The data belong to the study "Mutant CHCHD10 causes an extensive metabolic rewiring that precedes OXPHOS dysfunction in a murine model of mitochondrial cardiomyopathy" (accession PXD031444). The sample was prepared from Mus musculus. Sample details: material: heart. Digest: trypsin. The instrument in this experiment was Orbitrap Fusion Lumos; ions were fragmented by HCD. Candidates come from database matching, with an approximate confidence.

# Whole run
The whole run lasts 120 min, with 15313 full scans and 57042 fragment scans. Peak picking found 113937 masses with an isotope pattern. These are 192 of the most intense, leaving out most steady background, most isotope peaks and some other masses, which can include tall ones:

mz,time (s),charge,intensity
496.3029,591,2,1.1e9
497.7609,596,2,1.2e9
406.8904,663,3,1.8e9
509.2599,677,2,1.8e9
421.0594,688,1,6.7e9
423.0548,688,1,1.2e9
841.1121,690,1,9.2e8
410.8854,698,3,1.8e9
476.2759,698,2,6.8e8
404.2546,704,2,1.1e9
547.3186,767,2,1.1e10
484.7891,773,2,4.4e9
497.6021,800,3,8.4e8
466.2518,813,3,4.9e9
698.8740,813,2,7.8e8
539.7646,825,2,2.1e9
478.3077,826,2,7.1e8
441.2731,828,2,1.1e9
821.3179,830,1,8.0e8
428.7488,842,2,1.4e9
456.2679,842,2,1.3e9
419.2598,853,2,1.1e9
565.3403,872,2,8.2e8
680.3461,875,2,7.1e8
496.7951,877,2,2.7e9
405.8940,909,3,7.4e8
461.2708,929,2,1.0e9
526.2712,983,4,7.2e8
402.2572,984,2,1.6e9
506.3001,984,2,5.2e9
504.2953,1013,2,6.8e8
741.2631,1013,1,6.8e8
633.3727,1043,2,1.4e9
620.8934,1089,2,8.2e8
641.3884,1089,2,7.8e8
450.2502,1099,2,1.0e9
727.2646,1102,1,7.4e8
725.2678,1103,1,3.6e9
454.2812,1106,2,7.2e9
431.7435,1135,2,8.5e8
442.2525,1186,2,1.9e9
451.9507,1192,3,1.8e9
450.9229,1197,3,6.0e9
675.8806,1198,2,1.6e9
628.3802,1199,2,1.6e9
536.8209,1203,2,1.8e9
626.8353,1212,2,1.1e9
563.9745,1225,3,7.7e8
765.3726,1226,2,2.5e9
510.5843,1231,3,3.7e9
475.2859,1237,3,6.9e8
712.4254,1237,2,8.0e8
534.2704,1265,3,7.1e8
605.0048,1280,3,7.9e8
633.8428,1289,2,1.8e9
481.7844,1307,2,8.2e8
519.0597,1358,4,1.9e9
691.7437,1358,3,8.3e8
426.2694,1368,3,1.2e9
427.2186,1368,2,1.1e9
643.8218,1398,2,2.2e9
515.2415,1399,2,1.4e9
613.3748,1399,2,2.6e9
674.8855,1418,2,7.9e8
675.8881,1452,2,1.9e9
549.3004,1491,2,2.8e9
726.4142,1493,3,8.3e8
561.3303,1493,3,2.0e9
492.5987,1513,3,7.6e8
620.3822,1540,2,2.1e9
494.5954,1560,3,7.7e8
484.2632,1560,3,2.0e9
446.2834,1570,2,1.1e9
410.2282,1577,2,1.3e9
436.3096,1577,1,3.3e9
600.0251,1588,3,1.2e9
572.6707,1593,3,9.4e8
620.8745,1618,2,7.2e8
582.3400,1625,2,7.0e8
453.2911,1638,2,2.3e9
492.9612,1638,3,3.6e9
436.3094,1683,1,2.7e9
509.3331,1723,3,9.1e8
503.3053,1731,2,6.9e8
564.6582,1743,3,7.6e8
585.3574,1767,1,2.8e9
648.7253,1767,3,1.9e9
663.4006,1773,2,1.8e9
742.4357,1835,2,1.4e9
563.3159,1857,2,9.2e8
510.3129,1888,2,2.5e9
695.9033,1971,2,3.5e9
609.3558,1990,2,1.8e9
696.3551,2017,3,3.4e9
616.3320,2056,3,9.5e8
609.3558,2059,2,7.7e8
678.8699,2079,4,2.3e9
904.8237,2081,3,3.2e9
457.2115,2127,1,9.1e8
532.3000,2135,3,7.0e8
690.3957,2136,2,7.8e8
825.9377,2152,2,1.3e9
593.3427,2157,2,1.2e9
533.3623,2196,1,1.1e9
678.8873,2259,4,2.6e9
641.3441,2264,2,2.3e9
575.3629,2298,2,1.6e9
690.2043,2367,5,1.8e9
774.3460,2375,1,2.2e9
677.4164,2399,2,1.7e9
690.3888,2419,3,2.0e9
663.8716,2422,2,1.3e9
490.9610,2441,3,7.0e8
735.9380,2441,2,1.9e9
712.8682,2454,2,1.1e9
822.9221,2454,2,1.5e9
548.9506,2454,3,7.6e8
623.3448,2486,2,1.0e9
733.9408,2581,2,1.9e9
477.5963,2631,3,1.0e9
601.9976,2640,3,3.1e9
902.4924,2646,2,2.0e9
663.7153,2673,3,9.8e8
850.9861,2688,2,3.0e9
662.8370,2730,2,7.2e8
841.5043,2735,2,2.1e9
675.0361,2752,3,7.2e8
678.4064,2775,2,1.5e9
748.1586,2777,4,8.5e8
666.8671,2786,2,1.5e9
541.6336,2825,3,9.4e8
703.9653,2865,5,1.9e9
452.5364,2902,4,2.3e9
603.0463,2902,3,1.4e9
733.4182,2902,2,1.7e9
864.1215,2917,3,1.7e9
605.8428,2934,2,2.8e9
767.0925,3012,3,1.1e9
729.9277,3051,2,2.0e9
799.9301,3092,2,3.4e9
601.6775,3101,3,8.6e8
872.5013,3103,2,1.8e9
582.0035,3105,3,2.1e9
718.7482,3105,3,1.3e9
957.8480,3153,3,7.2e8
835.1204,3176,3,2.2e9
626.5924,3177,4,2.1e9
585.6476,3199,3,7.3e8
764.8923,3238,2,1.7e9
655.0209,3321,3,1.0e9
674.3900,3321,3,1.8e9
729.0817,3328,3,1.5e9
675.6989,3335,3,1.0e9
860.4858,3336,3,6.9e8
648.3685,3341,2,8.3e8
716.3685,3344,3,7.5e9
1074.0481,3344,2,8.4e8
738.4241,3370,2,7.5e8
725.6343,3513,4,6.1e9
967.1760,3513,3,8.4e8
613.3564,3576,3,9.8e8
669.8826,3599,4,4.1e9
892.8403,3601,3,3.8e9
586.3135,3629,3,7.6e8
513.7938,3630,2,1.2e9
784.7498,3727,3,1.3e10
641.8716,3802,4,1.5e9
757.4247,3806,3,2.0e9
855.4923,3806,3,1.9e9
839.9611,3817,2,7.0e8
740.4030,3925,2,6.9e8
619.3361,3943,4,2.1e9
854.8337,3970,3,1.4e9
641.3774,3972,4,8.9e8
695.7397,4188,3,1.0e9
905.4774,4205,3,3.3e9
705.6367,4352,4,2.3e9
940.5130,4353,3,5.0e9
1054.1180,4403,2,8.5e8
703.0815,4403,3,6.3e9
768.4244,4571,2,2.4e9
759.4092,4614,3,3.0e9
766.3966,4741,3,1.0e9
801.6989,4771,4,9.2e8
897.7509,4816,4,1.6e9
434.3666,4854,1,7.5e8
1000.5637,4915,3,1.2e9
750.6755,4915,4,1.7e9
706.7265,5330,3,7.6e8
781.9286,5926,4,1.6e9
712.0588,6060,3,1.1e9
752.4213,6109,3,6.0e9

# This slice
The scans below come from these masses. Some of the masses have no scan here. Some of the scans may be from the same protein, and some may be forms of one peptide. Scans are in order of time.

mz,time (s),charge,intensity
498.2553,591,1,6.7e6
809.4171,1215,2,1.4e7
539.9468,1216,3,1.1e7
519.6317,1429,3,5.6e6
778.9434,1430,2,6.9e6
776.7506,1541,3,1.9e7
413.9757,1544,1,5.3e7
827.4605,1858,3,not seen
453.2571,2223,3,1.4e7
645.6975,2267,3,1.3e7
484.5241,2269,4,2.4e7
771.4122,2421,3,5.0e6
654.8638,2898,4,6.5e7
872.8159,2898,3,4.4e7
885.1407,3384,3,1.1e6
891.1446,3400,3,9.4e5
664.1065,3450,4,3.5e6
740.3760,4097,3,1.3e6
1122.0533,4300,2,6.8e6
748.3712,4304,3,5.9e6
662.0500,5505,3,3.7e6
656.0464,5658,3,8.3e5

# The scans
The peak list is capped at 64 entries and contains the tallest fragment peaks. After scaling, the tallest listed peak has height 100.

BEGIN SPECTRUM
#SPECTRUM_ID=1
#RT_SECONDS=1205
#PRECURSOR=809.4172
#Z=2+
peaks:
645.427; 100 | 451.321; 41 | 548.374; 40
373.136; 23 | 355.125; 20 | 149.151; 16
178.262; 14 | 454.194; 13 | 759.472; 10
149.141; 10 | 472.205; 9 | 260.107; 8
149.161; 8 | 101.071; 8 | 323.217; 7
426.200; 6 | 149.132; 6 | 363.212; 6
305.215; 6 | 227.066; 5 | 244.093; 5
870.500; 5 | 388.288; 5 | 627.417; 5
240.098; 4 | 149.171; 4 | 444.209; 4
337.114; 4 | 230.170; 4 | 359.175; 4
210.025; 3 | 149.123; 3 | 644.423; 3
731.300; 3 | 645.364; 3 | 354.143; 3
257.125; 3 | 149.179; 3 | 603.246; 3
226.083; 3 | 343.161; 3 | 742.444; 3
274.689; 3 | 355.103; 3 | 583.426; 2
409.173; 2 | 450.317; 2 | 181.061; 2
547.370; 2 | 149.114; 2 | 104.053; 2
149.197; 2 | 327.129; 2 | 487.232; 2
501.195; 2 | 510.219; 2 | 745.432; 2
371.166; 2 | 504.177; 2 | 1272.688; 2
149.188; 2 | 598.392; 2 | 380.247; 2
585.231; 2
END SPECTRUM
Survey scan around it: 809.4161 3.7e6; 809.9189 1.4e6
Proposed sequence: EDQVMQQNPPK[TMTpro]
Certainty: 0.99
Not ruled out: n/a
Protein: Myosin-6 (Myh6, Q02566) (or a close relative)
Peak identities: y3 = 645.427, y1 = 451.321, y2 = 548.374, b3 = 373.136, b3-H2O = 355.125, b4-H2O = 454.194, y4 = 759.472, b4 = 472.205, int(MQ) = 260.107, immonium Q = 101.071, tag ion = 305.215, b2-H2O = 227.066, int(DQ) = 244.093, y5-NH3 = 870.500, y3-H2O = 627.417, a4 = 444.209, int(QVM) = 359.175, b6 = 731.300, int(QQ) = 257.125, b5 = 603.246, int(DQV) = 343.161, y4-NH3 = 742.444, immonium M = 104.053, int(QVMQ) = 487.232, int(QQN) = 371.166, b5-H2O = 585.231

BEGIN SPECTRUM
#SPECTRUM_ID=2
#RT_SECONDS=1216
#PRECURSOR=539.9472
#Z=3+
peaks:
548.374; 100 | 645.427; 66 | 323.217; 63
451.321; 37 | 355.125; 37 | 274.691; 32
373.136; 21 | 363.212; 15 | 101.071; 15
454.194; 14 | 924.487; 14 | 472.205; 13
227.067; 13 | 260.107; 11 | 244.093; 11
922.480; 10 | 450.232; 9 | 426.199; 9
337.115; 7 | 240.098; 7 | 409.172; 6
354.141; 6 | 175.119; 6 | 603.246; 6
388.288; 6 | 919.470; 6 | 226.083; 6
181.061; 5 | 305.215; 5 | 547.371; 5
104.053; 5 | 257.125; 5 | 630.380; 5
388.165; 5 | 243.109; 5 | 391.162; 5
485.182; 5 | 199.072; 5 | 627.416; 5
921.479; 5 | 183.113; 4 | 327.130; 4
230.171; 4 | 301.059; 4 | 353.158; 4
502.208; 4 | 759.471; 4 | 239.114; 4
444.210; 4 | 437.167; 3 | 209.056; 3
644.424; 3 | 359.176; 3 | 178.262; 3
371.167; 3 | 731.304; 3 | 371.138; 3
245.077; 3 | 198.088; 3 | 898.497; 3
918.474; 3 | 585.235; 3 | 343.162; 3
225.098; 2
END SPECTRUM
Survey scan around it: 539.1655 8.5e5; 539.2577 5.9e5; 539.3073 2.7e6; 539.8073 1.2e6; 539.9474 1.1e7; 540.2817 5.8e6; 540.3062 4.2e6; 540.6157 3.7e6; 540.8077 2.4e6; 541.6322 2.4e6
Same neutral mass as scan 1, at another charge and at about the same time. Recurring here: that scan's b3, b4, b5, b6, y1, y2, y3 and y4.
Proposed sequence: EDQVMQQNPPK[TMTpro]
Certainty: 0.99
Not ruled out: n/a
Protein: Myosin-6 (Myh6, Q02566) (or a close relative)
Peak identities: y2 = 548.374, y3 = 645.427, y3++ = 323.217, y1 = 451.321, b3-H2O = 355.125, y2++ = 274.691, b3 = 373.136, immonium Q = 101.071, b4-H2O = 454.194, b4 = 472.205, b2-H2O = 227.067, int(MQ) = 260.107, int(DQ) = 244.093, b5 = 603.246, tag ion = 305.215, immonium M = 104.053, int(QQ) = 257.125, int(MQQ) = 388.165, int(QN) = 243.109, y3-H2O = 627.416, int(MQQN) = 502.208, y4 = 759.471, a4 = 444.210, int(QVM) = 359.176, int(QQN) = 371.167, b6 = 731.304, b2 = 245.077, b5-H2O = 585.235, int(DQV) = 343.162

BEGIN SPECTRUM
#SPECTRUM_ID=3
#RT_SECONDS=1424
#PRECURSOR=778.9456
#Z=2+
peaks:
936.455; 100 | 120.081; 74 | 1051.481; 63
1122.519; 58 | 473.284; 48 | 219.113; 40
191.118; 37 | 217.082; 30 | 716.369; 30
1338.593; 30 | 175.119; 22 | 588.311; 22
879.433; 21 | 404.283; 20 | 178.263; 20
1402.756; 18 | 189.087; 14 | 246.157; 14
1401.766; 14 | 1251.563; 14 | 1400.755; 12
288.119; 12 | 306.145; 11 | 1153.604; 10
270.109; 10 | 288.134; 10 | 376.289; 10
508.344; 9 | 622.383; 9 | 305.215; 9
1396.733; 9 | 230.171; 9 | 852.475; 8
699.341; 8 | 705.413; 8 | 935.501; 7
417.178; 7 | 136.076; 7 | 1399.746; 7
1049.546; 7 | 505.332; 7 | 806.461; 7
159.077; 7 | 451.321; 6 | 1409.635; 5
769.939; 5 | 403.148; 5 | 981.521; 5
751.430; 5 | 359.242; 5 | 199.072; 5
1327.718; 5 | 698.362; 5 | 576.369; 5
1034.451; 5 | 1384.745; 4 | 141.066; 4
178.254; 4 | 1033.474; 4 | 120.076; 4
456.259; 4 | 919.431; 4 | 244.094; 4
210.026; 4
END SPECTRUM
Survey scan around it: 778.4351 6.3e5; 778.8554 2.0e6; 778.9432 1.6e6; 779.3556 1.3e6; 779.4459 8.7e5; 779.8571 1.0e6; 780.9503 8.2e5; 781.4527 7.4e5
Proposed sequence: [TMTpro]-VTAETENGK[TMTpro]
Certainty: 0.90
Not ruled out: n/a
Protein: Myosin-6 (Myh6, Q02566) (or a close relative)
Peak identities: b1 = 404.283, y8 = 1153.604, a1 = 376.289, y2 = 508.344, y3 = 622.383, tag ion = 305.215, y5 = 852.475, b4 = 705.413, b6 = 935.501, b7 = 1049.546, b2 = 505.332, b5 = 806.461, y1 = 451.321, p-H2O++ = 769.939, y6 = 981.521, y4 = 751.430, b3 = 576.369

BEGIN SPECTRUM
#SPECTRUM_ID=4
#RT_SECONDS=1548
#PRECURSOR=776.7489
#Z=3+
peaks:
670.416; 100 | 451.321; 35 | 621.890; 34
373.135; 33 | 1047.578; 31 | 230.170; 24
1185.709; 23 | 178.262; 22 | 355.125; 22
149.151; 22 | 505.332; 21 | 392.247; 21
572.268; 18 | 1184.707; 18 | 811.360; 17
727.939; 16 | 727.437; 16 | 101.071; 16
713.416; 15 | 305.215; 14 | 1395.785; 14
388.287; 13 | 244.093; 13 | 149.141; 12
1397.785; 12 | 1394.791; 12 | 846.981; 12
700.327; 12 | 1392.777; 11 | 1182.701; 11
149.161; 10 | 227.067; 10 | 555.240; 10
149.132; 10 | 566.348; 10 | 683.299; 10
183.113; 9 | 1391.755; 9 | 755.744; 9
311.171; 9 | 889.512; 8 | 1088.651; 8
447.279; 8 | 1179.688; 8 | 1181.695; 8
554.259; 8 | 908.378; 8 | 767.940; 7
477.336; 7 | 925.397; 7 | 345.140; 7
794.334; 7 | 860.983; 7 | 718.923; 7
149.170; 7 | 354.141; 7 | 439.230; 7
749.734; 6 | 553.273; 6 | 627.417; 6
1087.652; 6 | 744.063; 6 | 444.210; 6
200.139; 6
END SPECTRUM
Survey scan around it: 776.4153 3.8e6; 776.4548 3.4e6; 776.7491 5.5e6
Proposed sequence: EDQVM[Oxidation]QQNPPK[TMTpro]FDK[TMTpro]
Certainty: 0.90
Not ruled out: n/a
Protein: Myosin-6 (Myh6, Q02566) (or a close relative)
Peak identities: y6++ = 670.416, y1 = 451.321, y5++ = 621.890, b3 = 373.135, b3-H2O = 355.125, b7-CH4SO = 811.360, y7++ isotope = 727.939, y7++ = 727.437, immonium Q = 101.071, y3 = 713.416, tag ion = 305.215, y9-NH3++ = 846.981, b2-H2O = 227.067, b5-CH4SO = 555.240, y2 = 566.348, b6-CH4SO = 683.299, int(PPK[TMTpro]FD) = 889.512, b8-CH4SO = 925.397, a3 = 345.140, y7-NH3++ = 718.923, int(PPK[TMTpro]) = 627.417

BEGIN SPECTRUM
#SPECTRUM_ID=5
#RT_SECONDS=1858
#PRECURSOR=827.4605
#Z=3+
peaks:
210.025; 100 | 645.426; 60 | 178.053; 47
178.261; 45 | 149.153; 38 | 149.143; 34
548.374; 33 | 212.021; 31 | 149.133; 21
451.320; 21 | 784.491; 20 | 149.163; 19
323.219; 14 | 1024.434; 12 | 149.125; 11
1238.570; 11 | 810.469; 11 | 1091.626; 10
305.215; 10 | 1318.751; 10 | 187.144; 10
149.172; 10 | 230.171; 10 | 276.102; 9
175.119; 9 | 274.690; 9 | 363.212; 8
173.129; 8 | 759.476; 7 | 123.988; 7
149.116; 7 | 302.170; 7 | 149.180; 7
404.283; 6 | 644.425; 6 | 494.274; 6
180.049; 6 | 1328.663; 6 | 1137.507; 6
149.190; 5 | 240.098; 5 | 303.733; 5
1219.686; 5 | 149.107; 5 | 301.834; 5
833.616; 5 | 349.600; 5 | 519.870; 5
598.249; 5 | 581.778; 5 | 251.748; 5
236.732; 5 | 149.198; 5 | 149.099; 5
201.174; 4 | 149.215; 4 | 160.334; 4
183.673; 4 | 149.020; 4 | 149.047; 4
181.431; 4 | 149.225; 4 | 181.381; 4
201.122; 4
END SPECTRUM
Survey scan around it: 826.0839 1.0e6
Relative to scan 1, the neutral mass is about 862.54 Da heavier. Recurring here: that scan's y1, y2, y3 and y4.
Proposed sequence: TVTIK[TMTpro]EDQVM[Oxidation]QQNPPK[TMTpro]
Certainty: 0.99
Not ruled out: n/a
Protein: Myosin-6 (Myh6, Q02566)
Peak identities: y3 = 645.426, y2 = 548.374, y1 = 451.320, y3++ = 323.219, b7 = 1091.626, tag ion = 305.215, b9 = 1318.751, y2++ = 274.690, a2 = 173.129, y4 = 759.476, b3 = 302.170, b8 = 1219.686, b2 = 201.122

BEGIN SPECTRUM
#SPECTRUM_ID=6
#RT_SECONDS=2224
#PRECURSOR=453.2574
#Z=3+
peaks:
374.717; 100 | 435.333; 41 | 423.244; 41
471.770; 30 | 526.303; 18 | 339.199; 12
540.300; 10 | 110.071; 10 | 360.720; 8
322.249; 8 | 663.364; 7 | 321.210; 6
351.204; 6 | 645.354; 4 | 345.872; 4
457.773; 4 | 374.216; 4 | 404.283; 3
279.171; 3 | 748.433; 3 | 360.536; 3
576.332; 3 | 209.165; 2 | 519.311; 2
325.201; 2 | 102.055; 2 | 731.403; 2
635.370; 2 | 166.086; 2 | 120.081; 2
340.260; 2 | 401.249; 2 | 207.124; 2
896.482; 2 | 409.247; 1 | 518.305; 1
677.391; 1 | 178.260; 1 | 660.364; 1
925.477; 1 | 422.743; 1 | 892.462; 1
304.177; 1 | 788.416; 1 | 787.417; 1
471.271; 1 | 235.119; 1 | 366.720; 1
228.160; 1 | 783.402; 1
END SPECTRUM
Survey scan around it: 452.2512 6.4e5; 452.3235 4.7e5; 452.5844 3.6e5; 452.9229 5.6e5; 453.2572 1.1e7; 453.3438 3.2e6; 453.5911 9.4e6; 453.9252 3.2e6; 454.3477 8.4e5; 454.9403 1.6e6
Proposed sequence: [TMTpro]-RSEAPPHIF
Certainty: 0.99
Not ruled out: n/a
Protein: Myosin-6 (Myh6, Q02566) (or a close relative)
Peak identities: b4++ = 374.717, b5++ = 423.244, b6++ = 471.770, b3++ = 339.199, b7++ = 540.300, immonium H = 110.071, y2 = 279.171, b4 = 748.433, immonium E = 102.055, b4-NH3 = 731.403, y1 = 166.086, immonium F = 120.081, int(PH-CO) = 207.124, b3 = 677.391, b3-NH3 = 660.364, int(PH) = 235.119

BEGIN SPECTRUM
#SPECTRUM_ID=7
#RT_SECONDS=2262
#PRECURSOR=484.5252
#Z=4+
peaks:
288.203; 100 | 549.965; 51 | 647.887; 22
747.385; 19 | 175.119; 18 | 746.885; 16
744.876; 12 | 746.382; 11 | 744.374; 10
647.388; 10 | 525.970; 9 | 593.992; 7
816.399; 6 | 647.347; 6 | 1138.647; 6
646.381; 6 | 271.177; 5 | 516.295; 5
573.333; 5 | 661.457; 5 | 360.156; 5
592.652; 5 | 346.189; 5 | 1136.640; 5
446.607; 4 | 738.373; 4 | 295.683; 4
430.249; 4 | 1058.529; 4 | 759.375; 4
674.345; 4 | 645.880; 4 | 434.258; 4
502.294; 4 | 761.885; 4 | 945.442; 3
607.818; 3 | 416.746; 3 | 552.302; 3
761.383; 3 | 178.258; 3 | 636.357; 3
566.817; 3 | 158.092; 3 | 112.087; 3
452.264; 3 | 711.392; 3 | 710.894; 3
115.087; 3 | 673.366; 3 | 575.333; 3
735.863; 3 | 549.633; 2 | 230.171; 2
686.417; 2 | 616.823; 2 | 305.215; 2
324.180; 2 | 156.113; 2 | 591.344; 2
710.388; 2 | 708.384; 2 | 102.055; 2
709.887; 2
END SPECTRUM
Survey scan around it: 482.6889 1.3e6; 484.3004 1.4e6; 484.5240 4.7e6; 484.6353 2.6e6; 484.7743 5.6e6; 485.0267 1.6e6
Proposed sequence: [TMTpro]-ERLEAQTRPFDIR
Certainty: 0.99
Not ruled out: n/a
Protein: Myosin-6 (Myh6, Q02566)
Peak identities: y2 = 288.203, b11+++ = 549.965, y1 = 175.119, y5 = 647.347, y2-NH3 = 271.177, b6++ = 516.295, b2-NH3 = 573.333, int(PFD) = 360.156, b2++ = 295.683, b8+++ = 430.249, b1 = 434.258, y10-H2O++ = 607.818, b4++ = 416.746, y9++ = 552.302, b8-NH3++ = 636.357, b7++ = 566.817, y1-NH3 = 158.092, immonium R-NH3 = 112.087, b5++ = 452.264, y11++ = 673.366, b3-NH3 = 686.417, y10++ = 616.823, tag ion = 305.215, y5++ = 324.180, immonium E = 102.055

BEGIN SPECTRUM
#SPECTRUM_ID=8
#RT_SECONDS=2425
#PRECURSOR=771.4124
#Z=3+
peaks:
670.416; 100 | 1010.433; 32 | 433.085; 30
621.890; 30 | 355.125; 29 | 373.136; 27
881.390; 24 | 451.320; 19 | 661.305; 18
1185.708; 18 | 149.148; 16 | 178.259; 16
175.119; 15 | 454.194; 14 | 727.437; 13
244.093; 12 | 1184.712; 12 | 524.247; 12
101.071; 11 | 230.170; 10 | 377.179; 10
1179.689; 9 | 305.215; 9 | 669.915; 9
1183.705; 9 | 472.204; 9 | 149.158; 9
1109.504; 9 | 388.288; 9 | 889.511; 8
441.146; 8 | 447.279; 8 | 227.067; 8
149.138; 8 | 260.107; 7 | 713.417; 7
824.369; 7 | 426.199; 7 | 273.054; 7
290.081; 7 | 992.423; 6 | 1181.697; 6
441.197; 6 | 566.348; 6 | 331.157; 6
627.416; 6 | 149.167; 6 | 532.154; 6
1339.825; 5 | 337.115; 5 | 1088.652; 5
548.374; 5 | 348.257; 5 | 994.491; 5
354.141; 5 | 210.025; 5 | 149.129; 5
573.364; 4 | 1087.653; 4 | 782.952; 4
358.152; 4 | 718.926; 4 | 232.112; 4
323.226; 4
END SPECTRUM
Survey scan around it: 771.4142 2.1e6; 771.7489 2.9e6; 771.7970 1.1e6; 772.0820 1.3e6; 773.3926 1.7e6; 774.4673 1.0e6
Relative to scan 4, the neutral mass is about 16.01 Da lighter. Recurring here: that scan's b3, y1, y2, y3, y5++, y6++ and y7++.
Proposed sequence: EDQVMQQNPPK[TMTpro]FDK[TMTpro]
Certainty: 0.99
Not ruled out: n/a
Protein: Myosin-6 (Myh6, Q02566) (or a close relative)
Peak identities: y6++ = 670.416, y5++ = 621.890, b3-H2O = 355.125, b3 = 373.136, y1 = 451.320, b4-H2O = 454.194, y7++ = 727.437, immonium Q = 101.071, tag ion = 305.215, b4 = 472.204, int(PPK[TMTpro]FD) = 889.511, b2-H2O = 227.067, y3 = 713.417, y2 = 566.348, int(PPK[TMTpro]) = 627.416, y6 = 1339.825, y4++ = 573.364, y8-NH3++ = 782.952, y7-NH3++ = 718.926

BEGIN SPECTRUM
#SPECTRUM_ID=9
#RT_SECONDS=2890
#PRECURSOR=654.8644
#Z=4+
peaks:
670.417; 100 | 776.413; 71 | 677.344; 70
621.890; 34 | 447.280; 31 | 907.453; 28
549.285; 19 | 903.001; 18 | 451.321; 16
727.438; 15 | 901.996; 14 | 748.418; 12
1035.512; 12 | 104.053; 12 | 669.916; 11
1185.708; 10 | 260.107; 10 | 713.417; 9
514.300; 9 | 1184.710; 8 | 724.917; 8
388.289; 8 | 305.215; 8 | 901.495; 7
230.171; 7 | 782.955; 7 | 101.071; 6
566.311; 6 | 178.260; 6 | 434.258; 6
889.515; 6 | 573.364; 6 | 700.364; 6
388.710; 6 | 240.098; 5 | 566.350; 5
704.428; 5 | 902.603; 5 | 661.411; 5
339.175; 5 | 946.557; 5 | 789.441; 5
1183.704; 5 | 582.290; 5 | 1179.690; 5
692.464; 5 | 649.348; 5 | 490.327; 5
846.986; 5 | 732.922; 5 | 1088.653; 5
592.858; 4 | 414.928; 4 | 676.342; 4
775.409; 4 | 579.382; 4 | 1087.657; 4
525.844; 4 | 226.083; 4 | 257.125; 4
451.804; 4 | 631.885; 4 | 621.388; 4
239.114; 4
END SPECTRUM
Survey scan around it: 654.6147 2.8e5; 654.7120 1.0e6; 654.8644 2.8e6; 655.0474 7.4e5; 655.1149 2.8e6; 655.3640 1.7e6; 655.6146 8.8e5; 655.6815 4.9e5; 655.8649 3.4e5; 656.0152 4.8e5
Against scan 8, the neutral mass is about 304.21 Da heavier. Shared peaks include scan 8's y1, y2, y3, y4++, y5++, y6++ and y7++. Shifted by that mass: that scan's b3 to 677.344, b4 to 776.413.
Proposed sequence: [TMTpro]-EDQVMQQNPPK[TMTpro]FDK[TMTpro]
Certainty: 0.99
Not ruled out: n/a
Protein: Myosin-6 (Myh6, Q02566) (or a close relative)
Peak identities: y6++ = 670.417, b4 = 776.413, b3 = 677.344, y5++ = 621.890, y6+++ = 447.280, b5 = 907.453, b2 = 549.285, y1 = 451.321, y7++ = 727.438, a4 = 748.418, b6 = 1035.512, immonium M = 104.053, int(MQ) = 260.107, y3 = 713.417, tag ion = 305.215, y8-NH3++ = 782.955, immonium Q = 101.071, b1 = 434.258, int(PPK[TMTpro]FD) = 889.515, y4++ = 573.364, y2 = 566.350, y6-H2O++ = 661.411, a3 = 649.348, y9-NH3++ = 846.986, y5+++ = 414.928, int(QQ) = 257.125

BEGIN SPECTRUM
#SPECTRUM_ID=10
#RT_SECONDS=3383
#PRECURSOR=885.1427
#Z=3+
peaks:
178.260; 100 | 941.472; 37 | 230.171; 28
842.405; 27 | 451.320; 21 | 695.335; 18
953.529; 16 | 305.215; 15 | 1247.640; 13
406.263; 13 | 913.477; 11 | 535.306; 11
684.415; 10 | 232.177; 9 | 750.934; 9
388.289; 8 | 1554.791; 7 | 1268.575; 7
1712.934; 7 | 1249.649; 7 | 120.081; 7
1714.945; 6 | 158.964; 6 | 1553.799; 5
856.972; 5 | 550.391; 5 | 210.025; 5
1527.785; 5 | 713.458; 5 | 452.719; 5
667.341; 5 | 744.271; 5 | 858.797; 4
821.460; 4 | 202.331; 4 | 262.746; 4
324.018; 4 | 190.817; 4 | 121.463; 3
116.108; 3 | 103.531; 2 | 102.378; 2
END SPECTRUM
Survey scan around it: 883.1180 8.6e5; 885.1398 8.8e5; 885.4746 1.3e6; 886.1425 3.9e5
Proposed sequence: [TMTpro]-TEC[Carbamidomethyl]FVPDDK[TMTpro]E[Dehydrated]EYVK[TMTpro]
Certainty: 0.45
Not ruled out: [TMTpro]-TEC[Carbamidomethyl]FVPDDK[TMTpro]EE[Dehydrated]YVK[TMTpro] [0.45]; other [0.10]
The peaks do not settle the modification site.
Protein: Myosin-6 (Myh6, Q02566)
Peak identities (best match): b5 = 941.472, b4 = 842.405, y1 = 451.320, b3 = 695.335, y5 = 953.529, tag ion = 305.215, b1 = 406.263, a5 = 913.477, b2 = 535.306, y6-H2O++ = 684.415, y7++ = 750.934, b8 = 1268.575, y9 = 1712.934, immonium F = 120.081, y9++ = 856.972, y2 = 550.391, y3 = 713.458, a3 = 667.341

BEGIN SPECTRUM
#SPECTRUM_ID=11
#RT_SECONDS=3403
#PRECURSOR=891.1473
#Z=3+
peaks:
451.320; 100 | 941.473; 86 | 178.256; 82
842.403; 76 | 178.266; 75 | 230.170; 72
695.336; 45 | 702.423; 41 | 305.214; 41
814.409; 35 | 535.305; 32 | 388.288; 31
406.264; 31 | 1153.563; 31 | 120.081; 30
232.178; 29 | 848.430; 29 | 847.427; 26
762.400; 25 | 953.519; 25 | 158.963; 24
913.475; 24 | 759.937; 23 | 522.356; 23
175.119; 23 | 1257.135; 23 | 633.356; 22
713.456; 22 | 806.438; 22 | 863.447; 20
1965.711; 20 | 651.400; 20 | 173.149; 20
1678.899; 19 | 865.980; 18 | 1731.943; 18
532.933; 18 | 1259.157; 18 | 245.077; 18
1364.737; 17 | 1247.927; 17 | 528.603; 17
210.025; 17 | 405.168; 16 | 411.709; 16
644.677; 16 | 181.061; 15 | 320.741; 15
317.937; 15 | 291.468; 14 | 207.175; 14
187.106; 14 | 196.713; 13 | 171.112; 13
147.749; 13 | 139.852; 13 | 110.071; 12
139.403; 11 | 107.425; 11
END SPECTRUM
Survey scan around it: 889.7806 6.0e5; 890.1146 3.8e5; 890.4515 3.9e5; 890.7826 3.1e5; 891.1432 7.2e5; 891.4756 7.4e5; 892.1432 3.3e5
Proposed sequence: [TMTpro]-TEC[Carbamidomethyl]FVPDDK[TMTpro]EEYVK[TMTpro]
Certainty: 0.99
Not ruled out: n/a
Protein: Myosin-6 (Myh6, Q02566)
Peak identities: y1 = 451.320, b5 = 941.473, b4 = 842.403, b3 = 695.336, y6++ = 702.423, tag ion = 305.214, a4 = 814.409, b2 = 535.305, b1 = 406.264, b7 = 1153.563, immonium F = 120.081, y5-H2O = 953.519, a5 = 913.475, y7++ = 759.937, y3 = 713.456, y9++ = 865.980

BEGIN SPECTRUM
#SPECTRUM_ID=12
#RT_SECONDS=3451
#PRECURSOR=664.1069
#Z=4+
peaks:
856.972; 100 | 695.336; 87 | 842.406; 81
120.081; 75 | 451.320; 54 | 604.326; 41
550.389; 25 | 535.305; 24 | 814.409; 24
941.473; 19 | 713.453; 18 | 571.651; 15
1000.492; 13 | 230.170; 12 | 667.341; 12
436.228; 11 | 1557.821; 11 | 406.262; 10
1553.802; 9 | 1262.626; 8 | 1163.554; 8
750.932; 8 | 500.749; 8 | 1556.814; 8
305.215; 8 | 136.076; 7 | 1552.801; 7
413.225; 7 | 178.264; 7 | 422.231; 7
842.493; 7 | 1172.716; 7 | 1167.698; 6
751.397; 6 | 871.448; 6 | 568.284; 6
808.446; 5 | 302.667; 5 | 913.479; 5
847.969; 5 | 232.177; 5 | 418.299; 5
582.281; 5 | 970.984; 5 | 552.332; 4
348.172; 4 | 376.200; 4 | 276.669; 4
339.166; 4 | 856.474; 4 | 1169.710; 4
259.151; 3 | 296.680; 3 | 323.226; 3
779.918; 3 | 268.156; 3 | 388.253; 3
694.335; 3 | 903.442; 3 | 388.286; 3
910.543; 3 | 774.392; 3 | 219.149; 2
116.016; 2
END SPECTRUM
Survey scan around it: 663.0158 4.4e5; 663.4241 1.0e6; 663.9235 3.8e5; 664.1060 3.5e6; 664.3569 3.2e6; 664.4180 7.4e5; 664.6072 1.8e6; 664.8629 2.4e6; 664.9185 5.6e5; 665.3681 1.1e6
Against scan 11, the neutral mass is about 18.02 Da lighter. Recurring here: that scan's b1, b2, b3, b4, b5, y1 and y3. Shifted by that mass, divided by the ion's charge: that scan's y7++ to 750.932, y9++ to 856.972.
Proposed sequence: [TMTpro]-TEC[Carbamidomethyl]FVPDD[Dehydrated]K[TMTpro]EEYVK[TMTpro]
Certainty: 0.55
Not ruled out: [TMTpro]-TEC[Carbamidomethyl]FVPDDK[TMTpro]E[Dehydrated]EYVK[TMTpro] [0.30]; [TMTpro]-TEC[Carbamidomethyl]FVPD[Dehydrated]DK[TMTpro]EEYVK[TMTpro] [0.05]
The peaks do not settle the modification site.
Protein: Myosin-6 (Myh6, Q02566)
Peak identities (best match): y9++ = 856.972, b3 = 695.336, b4 = 842.406, immonium F = 120.081, y1 = 451.320, y2 = 550.389, b2 = 535.305, a4 = 814.409, b5 = 941.473, y3 = 713.453, y9+++ = 571.651, int(PDD[Dehydrated]K[TMTpro]EE) = 1000.492, a3 = 667.341, b1 = 406.262, y7++ = 750.932, tag ion = 305.215, immonium Y = 136.076, y4 = 842.493, int(PDD[Dehydrated]K[TMTpro]E) = 871.448, y8++ = 808.446, a5 = 913.479, y9-H2O++ = 847.969, b11++ = 970.984, int(DD[Dehydrated]K[TMTpro]E) = 774.392

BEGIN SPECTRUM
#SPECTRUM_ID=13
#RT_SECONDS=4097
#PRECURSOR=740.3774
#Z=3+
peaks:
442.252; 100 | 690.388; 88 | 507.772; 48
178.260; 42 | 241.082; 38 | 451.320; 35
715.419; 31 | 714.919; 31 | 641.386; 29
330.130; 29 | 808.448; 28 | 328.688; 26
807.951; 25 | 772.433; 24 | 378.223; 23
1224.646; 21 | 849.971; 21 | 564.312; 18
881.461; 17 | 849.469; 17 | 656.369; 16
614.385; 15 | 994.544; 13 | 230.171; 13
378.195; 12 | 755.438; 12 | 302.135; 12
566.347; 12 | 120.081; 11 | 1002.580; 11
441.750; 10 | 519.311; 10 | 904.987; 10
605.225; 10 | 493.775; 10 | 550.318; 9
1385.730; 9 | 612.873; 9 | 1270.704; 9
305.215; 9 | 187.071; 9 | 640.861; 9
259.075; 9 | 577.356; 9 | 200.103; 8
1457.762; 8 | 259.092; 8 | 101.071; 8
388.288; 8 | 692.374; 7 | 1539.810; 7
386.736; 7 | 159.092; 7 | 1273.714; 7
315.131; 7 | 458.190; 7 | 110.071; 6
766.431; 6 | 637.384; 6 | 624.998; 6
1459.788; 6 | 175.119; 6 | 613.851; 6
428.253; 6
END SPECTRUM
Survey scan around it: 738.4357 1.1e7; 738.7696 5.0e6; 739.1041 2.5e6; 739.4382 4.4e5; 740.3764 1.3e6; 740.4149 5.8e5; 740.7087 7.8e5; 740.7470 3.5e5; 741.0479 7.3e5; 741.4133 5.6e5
Proposed sequence: [Acetyl]-TDAQM[Oxidation]ADFGAAAQYLRK[TMTpro]
Certainty: 0.99
Not ruled out: n/a
Protein: Myosin-6 (Myh6, Q02566)
Peak identities: b2-H2O = 241.082, y1 = 451.320, y10++ isotope = 715.419, y10++ = 714.919, y9++ = 641.386, b3 = 330.130, y12++ isotope = 808.448, y12++ = 807.951, y11++ = 772.433, y13-CH4SO++ isotope = 849.971, y13++ = 881.461, y13-CH4SO++ = 849.469, a3 = 302.135, immonium F = 120.081, b5 = 605.225, y8++ = 612.873, tag ion = 305.215, y7++ = 577.356, int(GAA) = 200.103, b2 = 259.092, immonium Q = 101.071, int(DAQ) = 315.131, b4 = 458.190

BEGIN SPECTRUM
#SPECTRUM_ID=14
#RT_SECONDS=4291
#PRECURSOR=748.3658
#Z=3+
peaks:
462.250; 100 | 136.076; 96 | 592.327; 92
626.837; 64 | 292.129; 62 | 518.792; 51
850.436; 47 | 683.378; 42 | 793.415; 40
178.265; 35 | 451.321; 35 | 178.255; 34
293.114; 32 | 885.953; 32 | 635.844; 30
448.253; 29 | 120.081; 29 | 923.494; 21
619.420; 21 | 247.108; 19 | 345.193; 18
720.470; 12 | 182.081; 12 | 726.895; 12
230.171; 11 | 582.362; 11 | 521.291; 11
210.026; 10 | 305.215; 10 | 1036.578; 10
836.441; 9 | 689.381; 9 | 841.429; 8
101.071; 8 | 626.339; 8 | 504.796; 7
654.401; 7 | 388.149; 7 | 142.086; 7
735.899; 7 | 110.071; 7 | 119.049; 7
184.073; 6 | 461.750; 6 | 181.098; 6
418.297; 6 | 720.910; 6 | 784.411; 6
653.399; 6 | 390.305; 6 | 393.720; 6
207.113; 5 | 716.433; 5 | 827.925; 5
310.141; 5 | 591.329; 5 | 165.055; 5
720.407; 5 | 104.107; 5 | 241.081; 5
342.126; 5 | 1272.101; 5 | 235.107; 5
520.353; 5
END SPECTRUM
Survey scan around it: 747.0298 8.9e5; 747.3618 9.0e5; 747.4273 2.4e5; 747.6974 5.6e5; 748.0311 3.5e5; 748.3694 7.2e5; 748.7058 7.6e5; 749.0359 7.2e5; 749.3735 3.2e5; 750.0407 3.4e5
Proposed sequence: [TMTpro]-SEAPPHIFSISDNAYQY
Certainty: 0.90
Not ruled out: n/a
Protein: Myosin-6 (Myh6, Q02566) (or a close relative)
Peak identities: b6++ = 462.250, immonium Y = 136.076, b3 = 592.327, b9-H2O++ = 626.837, y2-H2O = 292.129, b7++ = 518.792, b13++ = 850.436, b10-H2O++ = 683.378, b12++ = 793.415, y2-NH3 = 293.114, b14++ = 885.953, b9++ = 635.844, immonium F = 120.081, b6 = 923.494, y1 = 182.081, b11-H2O++ = 726.895, b2 = 521.291, tag ion = 305.215, b7 = 1036.578, b4 = 689.381, b13-H2O++ = 841.429, immonium Q = 101.071, int(SDNA) = 388.149, b11++ = 735.899, immonium H = 110.071, b12-H2O++ = 784.411, int(FS-CO) = 207.113, y2 = 310.141, int(FS) = 235.107

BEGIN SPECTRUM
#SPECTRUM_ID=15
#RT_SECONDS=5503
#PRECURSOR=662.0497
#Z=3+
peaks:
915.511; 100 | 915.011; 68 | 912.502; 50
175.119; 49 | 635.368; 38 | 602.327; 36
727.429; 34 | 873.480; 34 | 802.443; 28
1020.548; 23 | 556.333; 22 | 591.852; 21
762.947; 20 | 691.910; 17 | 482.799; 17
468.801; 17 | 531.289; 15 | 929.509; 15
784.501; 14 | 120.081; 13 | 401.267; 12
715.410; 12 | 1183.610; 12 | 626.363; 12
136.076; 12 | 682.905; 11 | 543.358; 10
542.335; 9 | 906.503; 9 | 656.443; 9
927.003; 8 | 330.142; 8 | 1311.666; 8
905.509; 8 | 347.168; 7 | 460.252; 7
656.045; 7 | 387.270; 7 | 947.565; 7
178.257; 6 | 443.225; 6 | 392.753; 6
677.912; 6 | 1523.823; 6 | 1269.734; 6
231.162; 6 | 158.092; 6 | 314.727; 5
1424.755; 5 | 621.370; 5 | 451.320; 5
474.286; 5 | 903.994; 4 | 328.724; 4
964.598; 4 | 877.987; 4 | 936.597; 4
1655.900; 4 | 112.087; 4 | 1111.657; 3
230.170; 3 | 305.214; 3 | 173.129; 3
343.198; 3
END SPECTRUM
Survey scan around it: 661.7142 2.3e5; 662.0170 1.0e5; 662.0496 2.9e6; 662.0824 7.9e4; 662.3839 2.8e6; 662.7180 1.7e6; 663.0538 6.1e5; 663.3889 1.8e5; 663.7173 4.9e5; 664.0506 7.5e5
Proposed sequence: [TMTpro]-RVIQYFASIAAIGDR
Certainty: 0.99
Not ruled out: n/a
Protein: Myosin-6 (Myh6, Q02566)
Peak identities: y1 = 175.119, b8++ = 635.368, y6 = 602.327, b10++ = 727.429, y9 = 873.480, y8 = 802.443, y10 = 1020.548, b6++ = 556.333, b7++ = 591.852, b11++ = 762.947, b9++ = 691.910, b5++ = 482.799, y5 = 531.289, b4-NH3 = 784.501, immonium F = 120.081, b4++ = 401.267, y7 = 715.410, y11 = 1183.610, b8-H2O++ = 626.363, immonium Y = 136.076, b9-H2O++ = 682.905, b2-NH3 = 543.358, b3-NH3 = 656.443, y3-NH3 = 330.142, y12 = 1311.666, b14++ = 905.509, y3 = 347.168, y4 = 460.252, p-H2O+++ = 656.045, b5-NH3 = 947.565, y4-NH3 = 443.225, b4-NH3++ = 392.753, y14 = 1523.823, b8 = 1269.734, b1++ = 231.162, y1-NH3 = 158.092, y13 = 1424.755, b5-NH3++ = 474.286, b3-NH3++ = 328.724, b5 = 964.598, a5 = 936.597, immonium R-NH3 = 112.087, b6 = 1111.657, tag ion = 305.214, int(ASIA) = 343.198

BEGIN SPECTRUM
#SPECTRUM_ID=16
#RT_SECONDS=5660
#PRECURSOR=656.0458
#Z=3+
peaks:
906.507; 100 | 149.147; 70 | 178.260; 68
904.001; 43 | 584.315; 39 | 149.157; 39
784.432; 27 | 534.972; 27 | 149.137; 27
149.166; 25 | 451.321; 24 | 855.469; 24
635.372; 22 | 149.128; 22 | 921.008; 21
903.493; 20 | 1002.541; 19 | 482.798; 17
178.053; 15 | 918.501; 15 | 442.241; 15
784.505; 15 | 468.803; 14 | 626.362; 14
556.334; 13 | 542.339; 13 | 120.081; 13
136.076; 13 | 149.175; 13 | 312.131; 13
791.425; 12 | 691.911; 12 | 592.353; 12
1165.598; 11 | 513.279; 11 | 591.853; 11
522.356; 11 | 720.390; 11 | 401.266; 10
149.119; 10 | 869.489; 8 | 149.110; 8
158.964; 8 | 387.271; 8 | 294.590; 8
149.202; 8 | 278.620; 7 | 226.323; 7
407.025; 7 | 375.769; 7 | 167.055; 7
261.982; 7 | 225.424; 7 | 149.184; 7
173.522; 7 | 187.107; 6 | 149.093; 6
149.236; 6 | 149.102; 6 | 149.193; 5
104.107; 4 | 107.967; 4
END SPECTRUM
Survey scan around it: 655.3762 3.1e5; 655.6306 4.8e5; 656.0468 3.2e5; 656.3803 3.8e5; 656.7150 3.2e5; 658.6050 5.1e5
Against scan 15, the neutral mass is about 18.01 Da lighter. The peaks in common include that scan's b4++, b5++, b6++, b7++, b8++ and b9++. Shifted by that mass: that scan's y4 to 442.241, y5 to 513.279, y6 to 584.315, y8 to 784.432, y9 to 855.469.
Proposed sequence: [TMTpro]-RVIQYFASIAAIGD[Dehydrated]R
Certainty: 0.85
Not ruled out: other [0.15]
Protein: Myosin-6 (Myh6, Q02566)
Peak identities: y6 = 584.315, y8 = 784.432, y9 = 855.469, b8++ = 635.372, y10 = 1002.541, b5++ = 482.798, y4 = 442.241, b4-NH3 = 784.505, b8-H2O++ = 626.362, b6++ = 556.334, immonium F = 120.081, immonium Y = 136.076, y3-NH3 = 312.131, b9++ = 691.911, b7++ isotope = 592.353, y11 = 1165.598, y5 = 513.279, b7++ = 591.853, b4++ = 401.266

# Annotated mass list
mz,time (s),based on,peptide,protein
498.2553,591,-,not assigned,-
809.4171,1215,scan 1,EDQVMQQNPPK[TMTpro],Myh6 (or a close relative)
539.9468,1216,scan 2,EDQVMQQNPPK[TMTpro],Myh6 (or a close relative)
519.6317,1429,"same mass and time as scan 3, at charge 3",[TMTpro]-VTAETENGK[TMTpro],Myh6 (or a close relative)
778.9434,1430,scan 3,[TMTpro]-VTAETENGK[TMTpro],Myh6 (or a close relative)
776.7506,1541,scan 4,EDQVM[Oxidation]QQNPPK[TMTpro]FDK[TMTpro],Myh6 (or a close relative)
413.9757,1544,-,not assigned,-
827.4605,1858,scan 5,TVTIK[TMTpro]EDQVM[Oxidation]QQNPPK[TMTpro],Myh6
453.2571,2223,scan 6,[TMTpro]-RSEAPPHIF,Myh6 (or a close relative)
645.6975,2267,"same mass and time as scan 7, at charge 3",[TMTpro]-ERLEAQTRPFDIR,Myh6
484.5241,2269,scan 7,[TMTpro]-ERLEAQTRPFDIR,Myh6
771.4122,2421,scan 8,EDQVMQQNPPK[TMTpro]FDK[TMTpro],Myh6 (or a close relative)
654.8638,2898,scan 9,[TMTpro]-EDQVMQQNPPK[TMTpro]FDK[TMTpro],Myh6 (or a close relative)
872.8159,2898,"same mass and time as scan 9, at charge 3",[TMTpro]-EDQVMQQNPPK[TMTpro]FDK[TMTpro],Myh6 (or a close relative)
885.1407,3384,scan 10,[TMTpro]-TEC[Carbamidomethyl]FVPDDK[TMTpro]E[Dehydrated]EYVK[TMTpro] (site uncertain),Myh6
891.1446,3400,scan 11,[TMTpro]-TEC[Carbamidomethyl]FVPDDK[TMTpro]EEYVK[TMTpro],Myh6
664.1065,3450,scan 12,[TMTpro]-TEC[Carbamidomethyl]FVPDD[Dehydrated]K[TMTpro]EEYVK[TMTpro] (site uncertain),Myh6
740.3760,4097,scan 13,[Acetyl]-TDAQM[Oxidation]ADFGAAAQYLRK[TMTpro],Myh6
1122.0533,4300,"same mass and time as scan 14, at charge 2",[TMTpro]-SEAPPHIFSISDNAYQY,Myh6 (or a close relative)
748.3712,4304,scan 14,[TMTpro]-SEAPPHIFSISDNAYQY,Myh6 (or a close relative)
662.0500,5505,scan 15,[TMTpro]-RVIQYFASIAAIGDR,Myh6
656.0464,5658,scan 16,[TMTpro]-RVIQYFASIAAIGD[Dehydrated]R,Myh6

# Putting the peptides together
- Scans 1, 2, 3, 4, 5, 6, 7, 8, 9, 10, 11, 12, 13, 14, 15 and 16: 10 peptides of Myosin-6 (Myh6, Q02566). These scans cover residues 2-18, 22-48, 59-86, 147-164 and 190-204 of its 1938 residues. 5 of the peptides could also come from a close relative.